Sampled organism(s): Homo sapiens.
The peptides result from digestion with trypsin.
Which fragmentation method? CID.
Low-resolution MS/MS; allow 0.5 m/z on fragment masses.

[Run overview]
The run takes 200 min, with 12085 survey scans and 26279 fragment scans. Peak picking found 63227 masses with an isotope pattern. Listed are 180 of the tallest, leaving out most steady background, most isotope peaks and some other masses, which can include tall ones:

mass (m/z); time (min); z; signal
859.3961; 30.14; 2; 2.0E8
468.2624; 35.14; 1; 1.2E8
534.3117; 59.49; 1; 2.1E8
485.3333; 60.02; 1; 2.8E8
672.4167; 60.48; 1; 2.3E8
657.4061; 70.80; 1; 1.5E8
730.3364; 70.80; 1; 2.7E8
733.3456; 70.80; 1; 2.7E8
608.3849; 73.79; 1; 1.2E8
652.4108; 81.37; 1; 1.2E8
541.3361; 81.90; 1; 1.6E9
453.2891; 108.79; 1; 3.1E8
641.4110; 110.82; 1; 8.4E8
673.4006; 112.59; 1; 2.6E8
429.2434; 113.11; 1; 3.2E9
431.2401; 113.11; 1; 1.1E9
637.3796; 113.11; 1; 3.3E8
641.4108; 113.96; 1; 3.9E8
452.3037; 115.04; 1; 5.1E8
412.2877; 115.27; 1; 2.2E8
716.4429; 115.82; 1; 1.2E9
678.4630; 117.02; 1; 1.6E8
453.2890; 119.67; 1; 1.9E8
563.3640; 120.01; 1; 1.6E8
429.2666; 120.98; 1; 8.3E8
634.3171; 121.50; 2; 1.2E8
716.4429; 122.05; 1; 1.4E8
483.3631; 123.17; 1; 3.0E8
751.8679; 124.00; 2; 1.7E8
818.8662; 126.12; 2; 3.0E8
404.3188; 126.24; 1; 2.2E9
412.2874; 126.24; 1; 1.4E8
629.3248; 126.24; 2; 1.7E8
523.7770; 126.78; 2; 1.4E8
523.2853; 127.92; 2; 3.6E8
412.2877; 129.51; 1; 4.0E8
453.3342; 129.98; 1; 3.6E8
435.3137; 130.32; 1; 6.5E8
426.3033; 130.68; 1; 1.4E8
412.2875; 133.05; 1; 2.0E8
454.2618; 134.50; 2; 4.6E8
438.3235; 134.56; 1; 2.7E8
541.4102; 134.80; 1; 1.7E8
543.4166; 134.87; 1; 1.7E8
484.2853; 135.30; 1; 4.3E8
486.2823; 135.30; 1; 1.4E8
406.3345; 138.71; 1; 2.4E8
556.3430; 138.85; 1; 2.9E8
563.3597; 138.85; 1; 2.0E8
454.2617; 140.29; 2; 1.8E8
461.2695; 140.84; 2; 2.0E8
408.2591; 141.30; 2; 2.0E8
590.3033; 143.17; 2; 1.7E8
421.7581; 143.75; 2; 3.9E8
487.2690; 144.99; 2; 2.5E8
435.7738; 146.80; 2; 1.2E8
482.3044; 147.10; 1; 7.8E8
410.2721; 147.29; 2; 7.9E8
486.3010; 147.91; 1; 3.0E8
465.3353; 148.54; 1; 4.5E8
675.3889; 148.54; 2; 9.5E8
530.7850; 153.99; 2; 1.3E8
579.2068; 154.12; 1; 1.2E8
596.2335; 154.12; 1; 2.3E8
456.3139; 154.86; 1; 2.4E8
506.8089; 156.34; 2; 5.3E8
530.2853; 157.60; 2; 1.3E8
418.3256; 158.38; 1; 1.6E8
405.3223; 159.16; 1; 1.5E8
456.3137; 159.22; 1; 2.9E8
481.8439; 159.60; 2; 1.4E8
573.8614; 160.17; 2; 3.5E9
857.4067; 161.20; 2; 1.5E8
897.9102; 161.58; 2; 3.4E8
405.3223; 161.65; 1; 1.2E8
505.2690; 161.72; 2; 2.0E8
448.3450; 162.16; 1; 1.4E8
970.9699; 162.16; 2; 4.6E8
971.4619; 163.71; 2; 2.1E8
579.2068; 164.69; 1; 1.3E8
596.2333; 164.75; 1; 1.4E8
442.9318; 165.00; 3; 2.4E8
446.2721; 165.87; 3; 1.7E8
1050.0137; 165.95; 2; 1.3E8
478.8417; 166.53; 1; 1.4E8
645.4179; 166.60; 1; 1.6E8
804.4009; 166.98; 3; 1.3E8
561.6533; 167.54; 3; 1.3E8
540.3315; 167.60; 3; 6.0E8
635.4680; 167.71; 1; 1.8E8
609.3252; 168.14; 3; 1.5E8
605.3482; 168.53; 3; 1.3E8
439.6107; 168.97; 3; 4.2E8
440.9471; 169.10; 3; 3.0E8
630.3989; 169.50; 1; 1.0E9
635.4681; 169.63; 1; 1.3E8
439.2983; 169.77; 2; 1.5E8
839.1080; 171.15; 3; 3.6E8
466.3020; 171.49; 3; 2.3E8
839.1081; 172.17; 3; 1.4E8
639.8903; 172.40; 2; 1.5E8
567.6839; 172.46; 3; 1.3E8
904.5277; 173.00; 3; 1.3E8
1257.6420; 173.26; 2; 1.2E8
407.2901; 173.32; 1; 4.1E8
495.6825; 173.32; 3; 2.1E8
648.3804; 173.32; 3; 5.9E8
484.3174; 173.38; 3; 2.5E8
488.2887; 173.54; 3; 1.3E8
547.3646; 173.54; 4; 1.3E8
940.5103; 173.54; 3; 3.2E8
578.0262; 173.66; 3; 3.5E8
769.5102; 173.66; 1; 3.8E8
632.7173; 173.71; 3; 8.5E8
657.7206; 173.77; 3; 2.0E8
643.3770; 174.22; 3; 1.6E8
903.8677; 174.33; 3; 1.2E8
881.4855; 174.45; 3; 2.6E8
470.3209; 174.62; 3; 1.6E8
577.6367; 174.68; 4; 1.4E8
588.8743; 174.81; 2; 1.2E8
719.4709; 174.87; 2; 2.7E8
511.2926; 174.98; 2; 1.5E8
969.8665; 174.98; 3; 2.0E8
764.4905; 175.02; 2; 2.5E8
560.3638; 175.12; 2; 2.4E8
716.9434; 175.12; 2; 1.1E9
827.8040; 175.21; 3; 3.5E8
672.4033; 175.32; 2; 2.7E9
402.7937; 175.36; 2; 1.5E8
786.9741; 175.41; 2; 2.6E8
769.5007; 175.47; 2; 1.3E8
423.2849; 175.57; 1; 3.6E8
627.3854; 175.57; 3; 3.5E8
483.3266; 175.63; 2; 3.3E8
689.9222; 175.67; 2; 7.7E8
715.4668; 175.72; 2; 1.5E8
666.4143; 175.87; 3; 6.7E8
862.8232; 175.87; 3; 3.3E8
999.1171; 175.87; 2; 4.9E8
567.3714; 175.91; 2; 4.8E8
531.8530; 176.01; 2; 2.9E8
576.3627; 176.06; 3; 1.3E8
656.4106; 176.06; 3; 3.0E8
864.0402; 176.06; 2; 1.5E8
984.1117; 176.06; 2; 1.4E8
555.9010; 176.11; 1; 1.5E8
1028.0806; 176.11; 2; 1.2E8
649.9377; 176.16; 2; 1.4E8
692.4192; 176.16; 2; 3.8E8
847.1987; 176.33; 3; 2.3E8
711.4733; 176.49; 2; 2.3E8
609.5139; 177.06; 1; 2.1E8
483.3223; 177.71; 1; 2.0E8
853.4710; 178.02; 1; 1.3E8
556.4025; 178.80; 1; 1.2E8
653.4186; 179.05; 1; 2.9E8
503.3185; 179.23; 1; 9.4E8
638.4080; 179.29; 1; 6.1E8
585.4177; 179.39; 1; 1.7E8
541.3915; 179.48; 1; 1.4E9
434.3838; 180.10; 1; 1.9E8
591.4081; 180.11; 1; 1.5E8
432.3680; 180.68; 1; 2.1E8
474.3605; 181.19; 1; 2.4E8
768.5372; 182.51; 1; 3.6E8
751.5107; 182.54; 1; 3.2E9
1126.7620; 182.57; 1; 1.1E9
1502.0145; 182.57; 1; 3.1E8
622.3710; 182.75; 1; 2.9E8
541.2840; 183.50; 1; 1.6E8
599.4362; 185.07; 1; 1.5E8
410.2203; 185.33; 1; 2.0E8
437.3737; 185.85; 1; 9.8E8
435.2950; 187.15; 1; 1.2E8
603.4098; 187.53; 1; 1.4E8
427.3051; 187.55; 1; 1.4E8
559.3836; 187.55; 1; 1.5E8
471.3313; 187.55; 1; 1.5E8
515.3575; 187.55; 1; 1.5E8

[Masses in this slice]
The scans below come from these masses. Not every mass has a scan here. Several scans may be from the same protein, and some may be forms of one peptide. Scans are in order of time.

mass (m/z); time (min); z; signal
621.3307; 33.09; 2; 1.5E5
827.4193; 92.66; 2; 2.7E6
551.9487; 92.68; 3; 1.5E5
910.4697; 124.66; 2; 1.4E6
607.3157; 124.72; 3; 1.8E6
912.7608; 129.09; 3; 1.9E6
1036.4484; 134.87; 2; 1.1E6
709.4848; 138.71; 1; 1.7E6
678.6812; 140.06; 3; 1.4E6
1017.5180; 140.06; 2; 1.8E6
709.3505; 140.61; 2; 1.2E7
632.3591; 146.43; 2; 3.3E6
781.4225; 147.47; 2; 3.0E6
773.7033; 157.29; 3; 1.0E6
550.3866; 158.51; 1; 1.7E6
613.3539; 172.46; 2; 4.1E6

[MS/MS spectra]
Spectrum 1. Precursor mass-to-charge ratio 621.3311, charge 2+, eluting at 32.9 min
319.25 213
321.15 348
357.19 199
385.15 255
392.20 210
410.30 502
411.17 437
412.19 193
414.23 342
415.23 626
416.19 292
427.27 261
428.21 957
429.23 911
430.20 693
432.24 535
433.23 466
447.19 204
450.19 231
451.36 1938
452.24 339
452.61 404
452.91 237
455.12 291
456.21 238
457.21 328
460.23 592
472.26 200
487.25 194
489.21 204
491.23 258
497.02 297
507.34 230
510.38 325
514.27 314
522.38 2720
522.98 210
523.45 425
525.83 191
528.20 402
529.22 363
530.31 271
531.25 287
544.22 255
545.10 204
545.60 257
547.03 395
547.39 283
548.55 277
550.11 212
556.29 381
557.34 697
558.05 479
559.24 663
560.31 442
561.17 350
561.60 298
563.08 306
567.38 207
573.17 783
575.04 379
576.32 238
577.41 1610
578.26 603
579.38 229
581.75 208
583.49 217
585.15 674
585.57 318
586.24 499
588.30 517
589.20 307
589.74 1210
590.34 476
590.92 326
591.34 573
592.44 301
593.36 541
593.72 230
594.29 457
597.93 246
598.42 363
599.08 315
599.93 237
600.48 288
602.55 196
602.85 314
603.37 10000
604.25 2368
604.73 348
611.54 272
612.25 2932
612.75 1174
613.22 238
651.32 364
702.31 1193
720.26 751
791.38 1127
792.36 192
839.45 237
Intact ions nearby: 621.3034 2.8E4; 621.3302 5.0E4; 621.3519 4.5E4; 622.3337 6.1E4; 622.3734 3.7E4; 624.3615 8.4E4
Fragment assignments:
  451.36 y1
  522.38 y2
  591.34 b6
  791.38 b8
  472.26 b5-H2O
  702.31 b7-H2O
  612.25 parent-H2O++
  452.24 y1 isotope
  792.36 b8 isotope
Sequence: [Acetyl]-ATSTSTEAK[TMTpro] [95%]

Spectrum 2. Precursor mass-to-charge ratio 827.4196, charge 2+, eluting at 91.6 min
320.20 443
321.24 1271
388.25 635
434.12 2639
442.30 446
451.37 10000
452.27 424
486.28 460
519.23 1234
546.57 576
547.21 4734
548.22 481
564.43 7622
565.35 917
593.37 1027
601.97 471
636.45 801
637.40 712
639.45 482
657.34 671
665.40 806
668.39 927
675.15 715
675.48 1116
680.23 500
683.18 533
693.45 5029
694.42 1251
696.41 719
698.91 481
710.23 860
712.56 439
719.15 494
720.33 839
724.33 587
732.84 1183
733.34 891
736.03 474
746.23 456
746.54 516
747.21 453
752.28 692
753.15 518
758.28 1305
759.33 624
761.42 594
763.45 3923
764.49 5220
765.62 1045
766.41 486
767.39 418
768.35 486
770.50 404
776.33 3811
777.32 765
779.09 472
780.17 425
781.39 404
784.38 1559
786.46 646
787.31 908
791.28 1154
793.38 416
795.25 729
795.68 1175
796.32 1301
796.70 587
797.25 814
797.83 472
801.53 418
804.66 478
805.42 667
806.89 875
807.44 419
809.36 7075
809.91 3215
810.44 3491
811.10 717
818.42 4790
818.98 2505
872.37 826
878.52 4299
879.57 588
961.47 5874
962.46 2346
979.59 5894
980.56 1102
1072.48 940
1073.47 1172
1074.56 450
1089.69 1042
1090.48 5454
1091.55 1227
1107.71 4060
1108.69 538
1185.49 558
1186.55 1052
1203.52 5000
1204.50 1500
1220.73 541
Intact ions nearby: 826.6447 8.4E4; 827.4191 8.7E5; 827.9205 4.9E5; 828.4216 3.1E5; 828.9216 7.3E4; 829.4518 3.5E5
Fragment assignments:
  451.37 y1
  564.43 y2
  693.45 y3
  764.49 y4
  878.52 y5
  979.59 y6
  1107.71 y7
  1220.73 y8
  668.39 y9++
  732.84 y10++
  434.12 b3
  547.21 b4
  776.33 b6
  961.47 b8
  1090.48 b9
  1203.52 b10
  675.48 y3-H2O
  746.54 y4-H2O
  657.34 b5-H2O
  758.28 b6-H2O
  872.37 b7-H2O
  1072.48 b9-H2O
  1073.47 b9-NH3
  1185.49 b10-H2O
  1186.55 b10-NH3
  519.23 a4
  818.42 parent-H2O++
  452.27 y1 isotope
  548.22 b4 isotope
  565.35 y2 isotope
  694.42 y3 isotope
  765.62 y4 isotope
  777.32 b6 isotope
  879.57 y5 isotope
  962.46 b8 isotope
  980.56 y6 isotope
  1074.56 b9-NH3 isotope
  1091.55 b9 isotope
  1108.69 y7 isotope
  1204.50 b10 isotope
Sequence: [Acetyl]-M[Oxidation]EDIQTNAELK[TMTpro] [99%]

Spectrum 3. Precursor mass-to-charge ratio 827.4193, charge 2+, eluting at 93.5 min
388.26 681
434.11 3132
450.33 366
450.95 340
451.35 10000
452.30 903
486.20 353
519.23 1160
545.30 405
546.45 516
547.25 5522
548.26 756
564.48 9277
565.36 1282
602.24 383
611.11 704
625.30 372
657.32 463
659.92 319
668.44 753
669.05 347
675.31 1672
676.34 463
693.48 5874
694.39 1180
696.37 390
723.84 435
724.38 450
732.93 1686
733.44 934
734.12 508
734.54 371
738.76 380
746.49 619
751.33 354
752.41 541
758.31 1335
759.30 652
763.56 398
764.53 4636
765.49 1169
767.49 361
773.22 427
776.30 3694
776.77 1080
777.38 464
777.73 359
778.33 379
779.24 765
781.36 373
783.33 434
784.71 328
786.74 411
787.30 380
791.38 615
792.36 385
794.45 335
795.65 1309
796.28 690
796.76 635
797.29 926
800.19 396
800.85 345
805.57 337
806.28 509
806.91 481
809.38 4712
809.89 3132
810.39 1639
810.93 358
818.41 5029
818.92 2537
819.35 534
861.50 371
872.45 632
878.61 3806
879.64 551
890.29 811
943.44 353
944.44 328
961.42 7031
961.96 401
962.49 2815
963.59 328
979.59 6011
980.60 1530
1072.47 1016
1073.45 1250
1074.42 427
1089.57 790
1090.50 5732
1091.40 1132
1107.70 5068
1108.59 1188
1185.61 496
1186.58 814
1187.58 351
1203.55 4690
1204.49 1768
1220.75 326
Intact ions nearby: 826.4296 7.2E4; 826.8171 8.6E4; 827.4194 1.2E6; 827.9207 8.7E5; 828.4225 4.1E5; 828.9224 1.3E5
Same precursor as scan 2, but 2 min later. Recurring here: scan 2's y2, y3, y4, y5, y6, y7, y8 and y10++.
Fragment assignments:
  451.35 y1
  564.48 y2
  693.48 y3
  764.53 y4
  878.61 y5
  979.59 y6
  1107.70 y7
  1220.75 y8
  732.93 y10++
  434.11 b3
  547.25 b4
  675.31 b5
  776.30 b6
  890.29 b7
  961.42 b8
  1090.50 b9
  1203.55 b10
  546.45 y2-H2O
  746.49 y4-H2O
  861.50 y5-NH3
  657.32 b5-H2O
  758.31 b6-H2O
  872.45 b7-H2O
  943.44 b8-H2O
  1072.47 b9-H2O
  1073.45 b9-NH3
  1185.61 b10-H2O
  1186.58 b10-NH3
  519.23 a4
  818.41 parent-H2O++
  452.30 y1 isotope
  548.26 b4 isotope
  565.36 y2 isotope
  676.34 b5 isotope
  694.39 y3 isotope
  765.49 y4 isotope
  879.64 y5 isotope
  980.60 y6 isotope
  1074.42 b9-NH3 isotope
  1091.40 b9 isotope
  1108.59 y7 isotope
  1187.58 b10-NH3 isotope
  1204.49 b10 isotope
Sequence: [Acetyl]-M[Oxidation]EDIQTNAELK[TMTpro] [99%]

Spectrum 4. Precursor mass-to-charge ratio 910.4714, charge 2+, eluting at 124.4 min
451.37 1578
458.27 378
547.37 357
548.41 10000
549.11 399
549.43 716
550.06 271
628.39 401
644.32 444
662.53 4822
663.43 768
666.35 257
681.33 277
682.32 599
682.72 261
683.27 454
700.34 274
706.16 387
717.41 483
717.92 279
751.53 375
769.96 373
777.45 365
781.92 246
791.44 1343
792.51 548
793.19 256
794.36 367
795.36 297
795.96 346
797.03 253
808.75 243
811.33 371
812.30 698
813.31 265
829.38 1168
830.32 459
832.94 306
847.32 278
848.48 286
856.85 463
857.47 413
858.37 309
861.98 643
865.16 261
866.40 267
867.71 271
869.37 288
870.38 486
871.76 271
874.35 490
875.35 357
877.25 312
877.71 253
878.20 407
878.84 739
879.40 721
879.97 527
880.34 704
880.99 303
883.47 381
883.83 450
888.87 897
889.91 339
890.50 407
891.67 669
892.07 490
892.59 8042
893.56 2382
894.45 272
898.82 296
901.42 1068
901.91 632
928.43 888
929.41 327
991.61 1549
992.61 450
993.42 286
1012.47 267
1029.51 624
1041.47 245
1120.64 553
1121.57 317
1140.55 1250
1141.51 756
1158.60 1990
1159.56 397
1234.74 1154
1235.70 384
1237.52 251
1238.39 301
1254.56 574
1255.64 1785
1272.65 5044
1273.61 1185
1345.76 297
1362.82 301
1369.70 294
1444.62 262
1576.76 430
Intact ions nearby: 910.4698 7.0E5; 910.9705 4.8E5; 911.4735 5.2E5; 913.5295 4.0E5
Fragment assignments:
  451.37 y1
  548.41 y2
  662.53 y3
  791.44 y4
  892.59 y5
  991.61 y6
  1120.64 y7
  1234.74 y8
  1362.82 y9
  458.27 b5
  700.34 b7
  829.38 b8
  928.43 b9
  1029.51 b10
  1158.60 b11
  1272.65 b12
  1369.70 b13
  1345.76 y9-NH3
  682.32 b7-H2O
  811.33 b8-H2O
  812.30 b8-NH3
  1012.47 b10-NH3
  1140.55 b11-H2O
  1254.56 b12-H2O
  1255.64 b12-NH3
  901.42 parent-H2O++
  663.43 y3 isotope
  792.51 y4 isotope
  813.31 b8-NH3 isotope
  830.32 b8 isotope
  893.56 y5 isotope
  929.41 b9 isotope
  992.61 y6 isotope
  1121.57 y7 isotope
  1159.56 b11 isotope
  1235.70 y8 isotope
  1273.61 b12 isotope
Sequence: SAVEAQNEVTENPK[TMTpro] [99%]

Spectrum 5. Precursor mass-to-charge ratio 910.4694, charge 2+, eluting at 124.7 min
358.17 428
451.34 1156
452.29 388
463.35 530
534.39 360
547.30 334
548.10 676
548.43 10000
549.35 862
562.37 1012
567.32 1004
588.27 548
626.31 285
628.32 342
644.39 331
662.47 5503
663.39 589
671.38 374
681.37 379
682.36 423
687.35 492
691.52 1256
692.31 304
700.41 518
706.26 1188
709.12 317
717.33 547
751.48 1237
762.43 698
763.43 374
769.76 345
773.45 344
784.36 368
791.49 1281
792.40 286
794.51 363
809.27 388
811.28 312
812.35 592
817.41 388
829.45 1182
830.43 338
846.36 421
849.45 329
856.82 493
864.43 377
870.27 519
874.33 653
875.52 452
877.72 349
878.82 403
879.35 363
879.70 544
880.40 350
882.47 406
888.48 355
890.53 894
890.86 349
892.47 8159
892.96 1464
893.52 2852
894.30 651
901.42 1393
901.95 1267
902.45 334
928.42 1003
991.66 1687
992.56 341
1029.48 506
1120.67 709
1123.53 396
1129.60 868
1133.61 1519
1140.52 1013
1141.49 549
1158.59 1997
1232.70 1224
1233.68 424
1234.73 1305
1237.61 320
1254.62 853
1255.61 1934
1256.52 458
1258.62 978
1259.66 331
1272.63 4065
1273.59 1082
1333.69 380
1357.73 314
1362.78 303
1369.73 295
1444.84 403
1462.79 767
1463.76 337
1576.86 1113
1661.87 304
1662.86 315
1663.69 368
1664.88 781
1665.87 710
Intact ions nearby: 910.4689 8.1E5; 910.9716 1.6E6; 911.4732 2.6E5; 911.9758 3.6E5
Same precursor as scan 4 and at about the same time. The peaks in common include that scan's y2, y3, y4, y5, y6, y7, y8 and y9.
Fragment assignments:
  451.34 y1
  548.43 y2
  662.47 y3
  791.49 y4
  892.47 y5
  991.66 y6
  1120.67 y7
  1234.73 y8
  1362.78 y9
  1661.87 y12
  700.41 b7
  829.45 b8
  928.42 b9
  1029.48 b10
  1158.59 b11
  1272.63 b12
  1369.73 b13
  644.39 y3-H2O
  682.36 b7-H2O
  812.35 b8-NH3
  1140.52 b11-H2O
  1254.62 b12-H2O
  1255.61 b12-NH3
  901.42 parent-H2O++
  452.29 y1 isotope
  549.35 y2 isotope
  663.39 y3 isotope
  792.40 y4 isotope
  830.43 b8 isotope
  992.56 y6 isotope
  1256.52 b12-NH3 isotope
  1273.59 b12 isotope
  1662.86 y12 isotope
Sequence: SAVEAQNEVTENPK[TMTpro] [99%]

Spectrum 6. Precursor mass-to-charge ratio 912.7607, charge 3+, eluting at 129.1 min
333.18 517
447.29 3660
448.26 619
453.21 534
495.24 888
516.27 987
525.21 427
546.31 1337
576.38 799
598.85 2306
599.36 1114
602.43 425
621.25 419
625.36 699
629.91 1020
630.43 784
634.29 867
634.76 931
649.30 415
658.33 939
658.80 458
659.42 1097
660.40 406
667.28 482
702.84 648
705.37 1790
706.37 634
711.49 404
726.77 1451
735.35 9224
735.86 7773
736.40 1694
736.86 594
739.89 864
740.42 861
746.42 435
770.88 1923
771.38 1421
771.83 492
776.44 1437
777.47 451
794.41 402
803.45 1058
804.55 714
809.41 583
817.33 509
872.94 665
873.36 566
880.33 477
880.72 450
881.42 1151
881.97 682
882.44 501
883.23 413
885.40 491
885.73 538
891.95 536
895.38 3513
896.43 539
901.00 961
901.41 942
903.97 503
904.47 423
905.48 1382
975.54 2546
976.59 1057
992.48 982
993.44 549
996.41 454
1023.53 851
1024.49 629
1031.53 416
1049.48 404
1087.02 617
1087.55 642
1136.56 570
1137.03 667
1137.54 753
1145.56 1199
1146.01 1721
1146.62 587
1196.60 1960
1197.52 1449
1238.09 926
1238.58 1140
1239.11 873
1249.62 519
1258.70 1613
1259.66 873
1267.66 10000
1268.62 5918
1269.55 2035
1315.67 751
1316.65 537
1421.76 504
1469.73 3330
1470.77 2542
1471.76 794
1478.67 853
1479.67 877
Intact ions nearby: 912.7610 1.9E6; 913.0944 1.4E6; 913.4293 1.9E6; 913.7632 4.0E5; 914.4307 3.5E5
Fragment assignments:
  333.18 y3
  447.29 y4
  546.31 y5
  659.42 y6
  746.42 y7
  803.45 y8
  975.54 y10
  1258.70 y13
  629.91 y13++
  1315.67 y14
  658.33 y14++
  1469.73 y16
  735.35 y16++
  770.88 y17++
  576.38 b3
  705.37 b4
  776.44 b5
  905.48 b6
  992.48 b7
  1049.48 b8
  1196.60 b9
  598.85 b9++
  1267.66 b10
  634.29 b10++
  1421.76 b12
  1478.67 b13
  739.89 b13++
  881.42 b16++
  1146.01 b22++
  1238.09 b24++
  1031.53 b8-H2O
  1249.62 b10-H2O
  901.00 b17-H2O++
  1087.02 b21-H2O++
  1136.56 b22-H2O++
  448.26 y4 isotope
  660.40 y6 isotope
  706.37 b4 isotope
  777.47 b5 isotope
  804.55 y8 isotope
  976.59 y10 isotope
  993.44 b7 isotope
  1197.52 b9 isotope
  1259.66 y13 isotope
  1268.62 b10 isotope
  1316.65 y14 isotope
  1470.77 y16 isotope
  1479.67 b13 isotope
Sequence: [TMTpro]-EAAEAESGM[Oxidation]APGGPGEGDGSLVNASR [99%]

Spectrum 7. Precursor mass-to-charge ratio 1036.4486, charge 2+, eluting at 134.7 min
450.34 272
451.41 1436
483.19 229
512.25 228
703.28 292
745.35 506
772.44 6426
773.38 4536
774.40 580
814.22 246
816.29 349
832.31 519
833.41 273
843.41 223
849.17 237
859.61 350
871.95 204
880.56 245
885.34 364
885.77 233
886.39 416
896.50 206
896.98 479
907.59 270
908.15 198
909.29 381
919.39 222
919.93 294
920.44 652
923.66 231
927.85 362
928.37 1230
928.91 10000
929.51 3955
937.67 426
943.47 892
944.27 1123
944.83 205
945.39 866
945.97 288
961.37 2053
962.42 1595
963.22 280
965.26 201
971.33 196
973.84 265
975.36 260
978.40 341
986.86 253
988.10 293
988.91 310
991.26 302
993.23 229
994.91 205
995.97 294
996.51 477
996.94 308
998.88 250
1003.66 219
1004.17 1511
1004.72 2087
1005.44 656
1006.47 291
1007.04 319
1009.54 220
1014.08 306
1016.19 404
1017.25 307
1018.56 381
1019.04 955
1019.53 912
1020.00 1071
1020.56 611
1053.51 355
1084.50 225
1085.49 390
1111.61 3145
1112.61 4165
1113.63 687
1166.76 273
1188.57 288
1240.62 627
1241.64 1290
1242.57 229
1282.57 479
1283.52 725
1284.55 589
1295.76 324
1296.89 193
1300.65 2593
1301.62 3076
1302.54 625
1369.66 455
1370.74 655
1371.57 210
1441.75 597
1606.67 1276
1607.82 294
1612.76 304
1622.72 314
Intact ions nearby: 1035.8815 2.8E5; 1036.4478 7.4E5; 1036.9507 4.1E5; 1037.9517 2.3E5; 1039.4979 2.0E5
Fragment assignments:
  512.25 y4
  772.44 y6
  1111.61 y9
  1240.62 y10
  928.37 y16++
  703.28 b7
  832.31 b8
  961.37 b9
  1300.65 b12
  996.51 y8-H2O
  943.47 b9-H2O
  944.27 b9-NH3
  1282.57 b12-H2O
  1283.52 b12-NH3
  833.41 b8 isotope
  962.42 b9 isotope
  1284.55 b12-NH3 isotope
Sequence: SEPM[Oxidation]GNAEEPEIPYSYSR [98%]

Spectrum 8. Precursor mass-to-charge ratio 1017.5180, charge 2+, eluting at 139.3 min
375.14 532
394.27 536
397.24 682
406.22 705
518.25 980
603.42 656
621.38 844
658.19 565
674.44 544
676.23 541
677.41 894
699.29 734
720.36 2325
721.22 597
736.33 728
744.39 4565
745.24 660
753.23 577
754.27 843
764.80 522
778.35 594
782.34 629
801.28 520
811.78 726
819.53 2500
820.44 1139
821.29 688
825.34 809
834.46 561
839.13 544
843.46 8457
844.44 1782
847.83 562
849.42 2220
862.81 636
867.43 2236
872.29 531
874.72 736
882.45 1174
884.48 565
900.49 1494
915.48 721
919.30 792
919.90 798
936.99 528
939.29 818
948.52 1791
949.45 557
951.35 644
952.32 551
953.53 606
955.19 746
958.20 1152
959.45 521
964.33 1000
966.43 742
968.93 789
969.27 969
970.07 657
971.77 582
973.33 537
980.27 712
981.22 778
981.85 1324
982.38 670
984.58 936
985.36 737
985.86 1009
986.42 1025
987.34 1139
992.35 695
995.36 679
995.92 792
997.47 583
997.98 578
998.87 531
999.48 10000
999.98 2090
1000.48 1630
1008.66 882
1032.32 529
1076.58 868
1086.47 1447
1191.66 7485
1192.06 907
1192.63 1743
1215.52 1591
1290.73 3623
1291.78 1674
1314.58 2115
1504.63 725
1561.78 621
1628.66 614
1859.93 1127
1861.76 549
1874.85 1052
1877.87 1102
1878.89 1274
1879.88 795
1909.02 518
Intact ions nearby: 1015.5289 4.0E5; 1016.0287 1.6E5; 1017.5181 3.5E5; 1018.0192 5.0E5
Fragment assignments:
  518.25 y4
  744.39 y6
  843.46 y7
  1086.47 y9
  1215.52 y10
  1314.58 y11
  406.22 b1
  621.38 b3
  720.36 b4
  819.53 b5
  948.52 b6
  1076.58 b7
  1191.66 b8
  1290.73 b9
  1859.93 b14
  825.34 y7-H2O
  603.42 b3-H2O
  1008.66 parent-H2O++
  721.22 b4 isotope
  745.24 y6 isotope
  820.44 b5 isotope
  844.44 y7 isotope
  949.45 b6 isotope
  1291.78 b9 isotope
Sequence: [TMTpro]-TSQVVEQDVPEEVDR [99%]

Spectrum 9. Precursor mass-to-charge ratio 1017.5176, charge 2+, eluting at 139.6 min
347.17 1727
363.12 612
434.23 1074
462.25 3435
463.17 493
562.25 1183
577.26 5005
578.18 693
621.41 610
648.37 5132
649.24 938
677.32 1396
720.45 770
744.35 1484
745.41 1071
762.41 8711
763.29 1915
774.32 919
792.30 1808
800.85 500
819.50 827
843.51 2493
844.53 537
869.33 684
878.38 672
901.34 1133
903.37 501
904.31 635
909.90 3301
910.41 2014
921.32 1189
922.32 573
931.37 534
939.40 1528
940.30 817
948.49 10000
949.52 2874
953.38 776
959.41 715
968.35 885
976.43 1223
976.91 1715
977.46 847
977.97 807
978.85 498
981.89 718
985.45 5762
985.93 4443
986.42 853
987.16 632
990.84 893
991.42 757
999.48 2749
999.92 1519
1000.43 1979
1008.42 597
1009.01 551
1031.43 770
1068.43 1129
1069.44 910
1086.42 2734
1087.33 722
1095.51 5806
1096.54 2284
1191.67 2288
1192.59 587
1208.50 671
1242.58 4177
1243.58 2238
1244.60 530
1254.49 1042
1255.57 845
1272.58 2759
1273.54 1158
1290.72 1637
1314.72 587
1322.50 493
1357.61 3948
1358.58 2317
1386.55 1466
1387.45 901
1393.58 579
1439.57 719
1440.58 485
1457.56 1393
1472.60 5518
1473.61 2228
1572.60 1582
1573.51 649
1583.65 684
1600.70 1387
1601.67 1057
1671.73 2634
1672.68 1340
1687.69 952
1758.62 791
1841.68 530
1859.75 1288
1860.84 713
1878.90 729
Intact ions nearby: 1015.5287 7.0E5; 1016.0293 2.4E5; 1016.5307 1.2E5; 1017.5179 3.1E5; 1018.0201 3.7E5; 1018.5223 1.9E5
The same precursor as scan 8 and at about the same time. Shared peaks include that scan's b6, b8, b9, b14, y6, y7, y9 and y11.
Fragment assignments:
  744.35 y6
  843.51 y7
  1086.42 y9
  1314.72 y11
  621.41 b3
  720.45 b4
  819.50 b5
  948.49 b6
  1191.67 b8
  1290.72 b9
  1859.75 b14
  1068.43 y9-H2O
  762.41 y13-H2O++
  931.37 b6-NH3
  1272.58 b9-H2O
  1008.42 parent-H2O++
  844.53 y7 isotope
  949.52 b6 isotope
  1069.44 y9-H2O isotope
  1087.33 y9 isotope
  1192.59 b8 isotope
  1273.54 b9-H2O isotope
  1860.84 b14 isotope
Sequence: [TMTpro]-TSQVVEQDVPEEVDR [99%]

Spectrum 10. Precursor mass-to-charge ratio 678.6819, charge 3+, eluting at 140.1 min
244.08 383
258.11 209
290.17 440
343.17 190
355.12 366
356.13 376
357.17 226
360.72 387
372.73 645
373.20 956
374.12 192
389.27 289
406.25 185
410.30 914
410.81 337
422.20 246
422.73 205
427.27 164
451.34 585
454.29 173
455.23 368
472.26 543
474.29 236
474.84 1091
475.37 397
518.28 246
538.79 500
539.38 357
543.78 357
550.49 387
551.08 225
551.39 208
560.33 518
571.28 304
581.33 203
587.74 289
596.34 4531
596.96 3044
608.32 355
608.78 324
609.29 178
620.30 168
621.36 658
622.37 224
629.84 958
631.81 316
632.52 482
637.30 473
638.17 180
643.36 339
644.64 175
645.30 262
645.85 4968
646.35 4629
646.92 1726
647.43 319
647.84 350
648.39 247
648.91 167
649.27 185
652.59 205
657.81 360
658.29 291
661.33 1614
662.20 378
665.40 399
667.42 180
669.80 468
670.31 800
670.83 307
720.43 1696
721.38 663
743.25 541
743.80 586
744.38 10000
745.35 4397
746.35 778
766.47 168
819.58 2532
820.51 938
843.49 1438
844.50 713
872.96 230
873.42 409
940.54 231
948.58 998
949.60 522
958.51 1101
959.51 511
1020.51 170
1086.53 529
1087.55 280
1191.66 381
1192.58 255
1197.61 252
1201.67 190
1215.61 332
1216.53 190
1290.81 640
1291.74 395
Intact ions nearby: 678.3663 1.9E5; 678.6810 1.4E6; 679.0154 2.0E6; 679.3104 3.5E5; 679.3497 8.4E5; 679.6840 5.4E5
Same neutral mass as scan 8, in a different charge state. Recurring here: scan 8's b6, b8, b9, y4, y6, y7, y9 and y10.
Fragment assignments:
  290.17 y2
  389.27 y3
  518.28 y4
  744.38 y6
  843.49 y7
  958.51 y8
  1086.53 y9
  543.78 y9++
  1215.61 y10
  608.32 y10++
  621.36 b3
  720.43 b4
  819.58 b5
  410.30 b5++
  948.58 b6
  474.84 b6++
  1191.66 b8
  596.34 b8++
  1290.81 b9
  645.85 b9++
  872.96 b13++
  475.37 b2-H2O
  622.37 b3 isotope
  721.38 b4 isotope
  745.35 y6 isotope
  820.51 b5 isotope
  844.50 y7 isotope
  949.60 b6 isotope
  959.51 y8 isotope
  1087.55 y9 isotope
  1192.58 b8 isotope
  1216.53 y10 isotope
  1291.74 b9 isotope
Sequence: [TMTpro]-TSQVVEQDVPEEVDR [99%]

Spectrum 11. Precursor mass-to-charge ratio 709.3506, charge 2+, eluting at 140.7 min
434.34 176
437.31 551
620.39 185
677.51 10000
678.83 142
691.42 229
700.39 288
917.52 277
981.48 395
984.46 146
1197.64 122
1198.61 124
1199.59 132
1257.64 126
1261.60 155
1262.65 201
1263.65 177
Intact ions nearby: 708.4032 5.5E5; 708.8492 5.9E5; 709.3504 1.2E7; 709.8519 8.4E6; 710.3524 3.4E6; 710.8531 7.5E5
Fragment assignments:
  437.31 y3
  434.34 b1
  620.39 b3
  981.48 b6
  691.42 a4
  700.39 parent-H2O++
Sequence: [TMTpro]-EGEVM[Oxidation]DVYR [90%]

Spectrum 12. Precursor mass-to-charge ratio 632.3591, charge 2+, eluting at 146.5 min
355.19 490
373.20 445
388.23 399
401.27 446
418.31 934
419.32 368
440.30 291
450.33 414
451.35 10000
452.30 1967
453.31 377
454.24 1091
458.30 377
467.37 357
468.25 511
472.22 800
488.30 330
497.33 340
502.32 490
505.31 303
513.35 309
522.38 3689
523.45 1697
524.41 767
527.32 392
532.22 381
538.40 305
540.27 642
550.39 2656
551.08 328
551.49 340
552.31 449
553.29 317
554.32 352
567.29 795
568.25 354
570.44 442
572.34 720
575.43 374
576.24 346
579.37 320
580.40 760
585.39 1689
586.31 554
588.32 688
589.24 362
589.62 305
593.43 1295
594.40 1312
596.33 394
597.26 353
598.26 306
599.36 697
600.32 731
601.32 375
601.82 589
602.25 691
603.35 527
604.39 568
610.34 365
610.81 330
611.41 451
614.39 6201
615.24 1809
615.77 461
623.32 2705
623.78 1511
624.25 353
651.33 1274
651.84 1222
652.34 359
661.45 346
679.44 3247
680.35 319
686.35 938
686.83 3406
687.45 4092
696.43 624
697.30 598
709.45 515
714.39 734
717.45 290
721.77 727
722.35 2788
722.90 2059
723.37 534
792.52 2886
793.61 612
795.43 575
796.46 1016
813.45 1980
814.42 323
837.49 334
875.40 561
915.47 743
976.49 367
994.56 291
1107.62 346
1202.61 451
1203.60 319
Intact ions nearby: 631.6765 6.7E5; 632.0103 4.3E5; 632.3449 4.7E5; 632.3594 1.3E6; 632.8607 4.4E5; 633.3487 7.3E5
Fragment assignments:
  451.35 y1
  550.39 y2
  679.44 y3
  792.52 y4
  373.20 b3
  472.22 b4
  585.39 b5
  714.39 b6
  813.45 b7
  661.45 y3-H2O
  355.19 b3-H2O
  454.24 b4-H2O
  567.29 b5-H2O
  696.43 b6-H2O
  795.43 b7-H2O
  796.46 b7-NH3
  686.35 a6
  623.32 parent-H2O++
  452.30 y1 isotope
  586.31 b5 isotope
  680.35 y3 isotope
  793.61 y4 isotope
  814.42 b7 isotope
Sequence: ENEVIEVK[TMTpro] [99%]

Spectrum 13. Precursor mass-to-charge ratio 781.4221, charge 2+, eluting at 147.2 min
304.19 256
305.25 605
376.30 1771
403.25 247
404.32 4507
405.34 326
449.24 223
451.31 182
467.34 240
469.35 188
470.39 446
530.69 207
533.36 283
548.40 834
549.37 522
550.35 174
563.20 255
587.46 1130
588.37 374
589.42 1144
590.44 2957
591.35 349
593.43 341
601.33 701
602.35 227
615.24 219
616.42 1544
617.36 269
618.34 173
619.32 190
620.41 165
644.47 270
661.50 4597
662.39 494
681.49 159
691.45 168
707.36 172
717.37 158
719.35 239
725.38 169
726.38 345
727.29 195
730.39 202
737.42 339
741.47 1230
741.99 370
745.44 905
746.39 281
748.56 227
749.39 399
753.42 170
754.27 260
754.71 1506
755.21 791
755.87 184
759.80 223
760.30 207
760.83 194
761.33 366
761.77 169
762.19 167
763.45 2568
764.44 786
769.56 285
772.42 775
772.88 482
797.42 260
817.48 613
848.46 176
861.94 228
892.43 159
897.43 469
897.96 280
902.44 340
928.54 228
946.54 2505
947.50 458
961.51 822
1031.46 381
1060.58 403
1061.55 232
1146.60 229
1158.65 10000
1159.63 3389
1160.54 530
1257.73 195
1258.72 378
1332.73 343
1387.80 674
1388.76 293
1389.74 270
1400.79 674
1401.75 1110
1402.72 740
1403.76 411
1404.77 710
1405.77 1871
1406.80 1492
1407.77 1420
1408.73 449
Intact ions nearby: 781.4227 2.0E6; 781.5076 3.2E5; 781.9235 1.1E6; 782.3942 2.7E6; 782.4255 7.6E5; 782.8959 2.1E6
Fragment assignments:
  304.19 y2
  403.25 y3
  601.33 y5
  730.39 y6
  817.48 y7
  946.54 y8
  1158.65 y10
  404.32 b1
  616.42 b3
  745.44 b4
  961.51 b6
  1060.58 b7
  1258.72 b9
  1387.80 b10
  928.54 y8-H2O
  376.30 a1
  405.34 b1 isotope
  602.35 y5 isotope
  617.36 b3 isotope
  746.39 b4 isotope
  947.50 y8 isotope
  1388.76 b10 isotope
Sequence: [TMTpro]-VPDESEVVVER [99%]

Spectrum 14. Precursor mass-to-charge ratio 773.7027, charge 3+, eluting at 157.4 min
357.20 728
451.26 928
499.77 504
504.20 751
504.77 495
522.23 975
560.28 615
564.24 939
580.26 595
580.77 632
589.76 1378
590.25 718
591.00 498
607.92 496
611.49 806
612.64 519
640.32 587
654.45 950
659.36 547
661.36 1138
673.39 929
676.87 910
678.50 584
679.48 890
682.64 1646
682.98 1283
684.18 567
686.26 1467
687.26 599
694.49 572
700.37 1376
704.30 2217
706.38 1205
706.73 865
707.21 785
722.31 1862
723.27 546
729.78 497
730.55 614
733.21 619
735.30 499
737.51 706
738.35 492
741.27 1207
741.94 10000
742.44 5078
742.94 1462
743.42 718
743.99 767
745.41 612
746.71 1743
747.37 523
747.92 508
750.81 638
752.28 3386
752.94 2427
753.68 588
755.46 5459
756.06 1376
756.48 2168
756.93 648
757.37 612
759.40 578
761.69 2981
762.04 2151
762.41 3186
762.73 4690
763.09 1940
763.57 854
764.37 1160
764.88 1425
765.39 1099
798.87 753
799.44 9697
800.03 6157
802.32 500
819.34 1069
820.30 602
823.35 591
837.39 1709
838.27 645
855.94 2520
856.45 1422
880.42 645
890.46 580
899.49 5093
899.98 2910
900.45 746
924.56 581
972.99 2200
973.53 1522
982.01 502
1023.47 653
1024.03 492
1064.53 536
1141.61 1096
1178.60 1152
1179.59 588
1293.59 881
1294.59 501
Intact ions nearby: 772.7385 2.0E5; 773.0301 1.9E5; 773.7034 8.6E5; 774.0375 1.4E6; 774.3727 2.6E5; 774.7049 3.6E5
Fragment assignments:
  451.26 y1
  741.94 y10++
  799.44 y11++
  855.94 y12++
  899.49 y13++
  972.99 y14++
  1023.47 y15++
  682.98 y15+++
  522.23 b5
  722.31 b7
  837.39 b8
  761.69 b14++
  357.20 b4-H2O
  504.20 b5-H2O
  704.30 b7-H2O
  819.34 b8-H2O
  752.28 b14-H2O++
  564.24 y2 or y7++
  661.36 y3 or b12++
  723.27 b7 isotope
  820.30 b8-H2O isotope
  838.27 b8 isotope
Sequence: DSATM[Oxidation]SLDPEEEAEHPIK[TMTpro] [99%]

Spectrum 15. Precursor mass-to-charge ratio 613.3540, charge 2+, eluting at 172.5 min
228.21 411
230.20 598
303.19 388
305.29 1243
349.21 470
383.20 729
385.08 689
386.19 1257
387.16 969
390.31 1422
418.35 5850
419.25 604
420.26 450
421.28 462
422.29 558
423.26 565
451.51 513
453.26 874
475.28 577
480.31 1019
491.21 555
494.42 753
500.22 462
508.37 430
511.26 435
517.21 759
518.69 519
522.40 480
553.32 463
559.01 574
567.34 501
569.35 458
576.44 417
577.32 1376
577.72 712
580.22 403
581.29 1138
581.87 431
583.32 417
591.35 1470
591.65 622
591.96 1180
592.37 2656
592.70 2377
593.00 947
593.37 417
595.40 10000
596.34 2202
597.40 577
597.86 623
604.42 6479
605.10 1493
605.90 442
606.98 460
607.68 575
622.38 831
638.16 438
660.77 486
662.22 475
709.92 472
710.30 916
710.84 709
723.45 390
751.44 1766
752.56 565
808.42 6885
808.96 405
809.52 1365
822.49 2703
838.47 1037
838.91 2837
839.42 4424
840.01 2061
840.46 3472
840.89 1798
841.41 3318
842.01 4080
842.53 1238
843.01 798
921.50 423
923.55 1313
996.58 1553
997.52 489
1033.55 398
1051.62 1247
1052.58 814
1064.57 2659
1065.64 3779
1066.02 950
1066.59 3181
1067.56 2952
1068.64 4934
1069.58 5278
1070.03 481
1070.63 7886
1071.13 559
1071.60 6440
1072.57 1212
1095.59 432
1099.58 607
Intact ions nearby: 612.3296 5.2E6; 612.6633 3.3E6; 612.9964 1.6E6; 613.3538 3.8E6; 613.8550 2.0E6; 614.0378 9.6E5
Fragment assignments:
  303.19 y2
  475.28 y4
  622.38 y5
  808.42 y6
  418.35 b1
  751.44 b3
  822.49 b4
  923.55 b5
  1051.62 b6
  386.19 y3-H2O
  1033.55 b6-H2O
  390.31 a1
  576.44 a2
  723.45 a3
  419.25 b1 isotope
  752.56 b3 isotope
  1052.58 b6 isotope
Sequence: [TMTpro]-IWFATQR [98%]

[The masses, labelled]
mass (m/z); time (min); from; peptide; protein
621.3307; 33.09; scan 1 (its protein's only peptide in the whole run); [Acetyl]-ATSTSTEAK[TMTpro]; HPS4 (rests on one peptide)
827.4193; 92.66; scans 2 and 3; [Acetyl]-M[Oxidation]EDIQTNAELK[TMTpro]; IKZF3
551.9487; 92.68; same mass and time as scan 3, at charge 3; [Acetyl]-M[Oxidation]EDIQTNAELK[TMTpro]; IKZF3
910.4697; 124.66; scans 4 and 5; SAVEAQNEVTENPK[TMTpro]; LRRFIP1
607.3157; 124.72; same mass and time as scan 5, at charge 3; SAVEAQNEVTENPK[TMTpro]; LRRFIP1
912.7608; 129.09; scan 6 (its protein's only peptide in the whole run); [TMTpro]-EAAEAESGM[Oxidation]APGGPGEGDGSLVNASR; DHX30 (rests on one peptide)
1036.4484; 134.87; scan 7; SEPM[Oxidation]GNAEEPEIPYSYSR; IKZF3
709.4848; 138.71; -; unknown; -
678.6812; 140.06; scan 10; [TMTpro]-TSQVVEQDVPEEVDR; ZHX2
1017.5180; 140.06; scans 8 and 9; [TMTpro]-TSQVVEQDVPEEVDR; ZHX2
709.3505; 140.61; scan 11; [TMTpro]-EGEVM[Oxidation]DVYR; IKZF3
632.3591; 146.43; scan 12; ENEVIEVK[TMTpro]; ZHX2
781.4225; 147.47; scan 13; [TMTpro]-VPDESEVVVER; TGM3
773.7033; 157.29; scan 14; DSATM[Oxidation]SLDPEEEAEHPIK[TMTpro]; TGM3
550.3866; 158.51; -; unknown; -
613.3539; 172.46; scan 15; [TMTpro]-IWFATQR; ZHX2

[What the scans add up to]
- Scans 2, 3, 7 and 11: 3 peptides of Zinc finger protein Aiolos (IKZF3, Q9UKT9). These scans cover residues 1-11, 74-91 and 445-453 of its 509 residues.
- Scans 8, 9, 10, 12 and 15: 3 peptides of Zinc fingers and homeoboxes protein 2 (ZHX2, Q9Y6X8). These scans cover residues 15-29, 57-64 and 308-314 of its 837 residues.
- Scans 13 and 14: 2 peptides of Protein-glutamine gamma-glutamyltransferase E (TGM3, Q08188). These scans cover residues 537-554 and 578-588 of its 693 residues.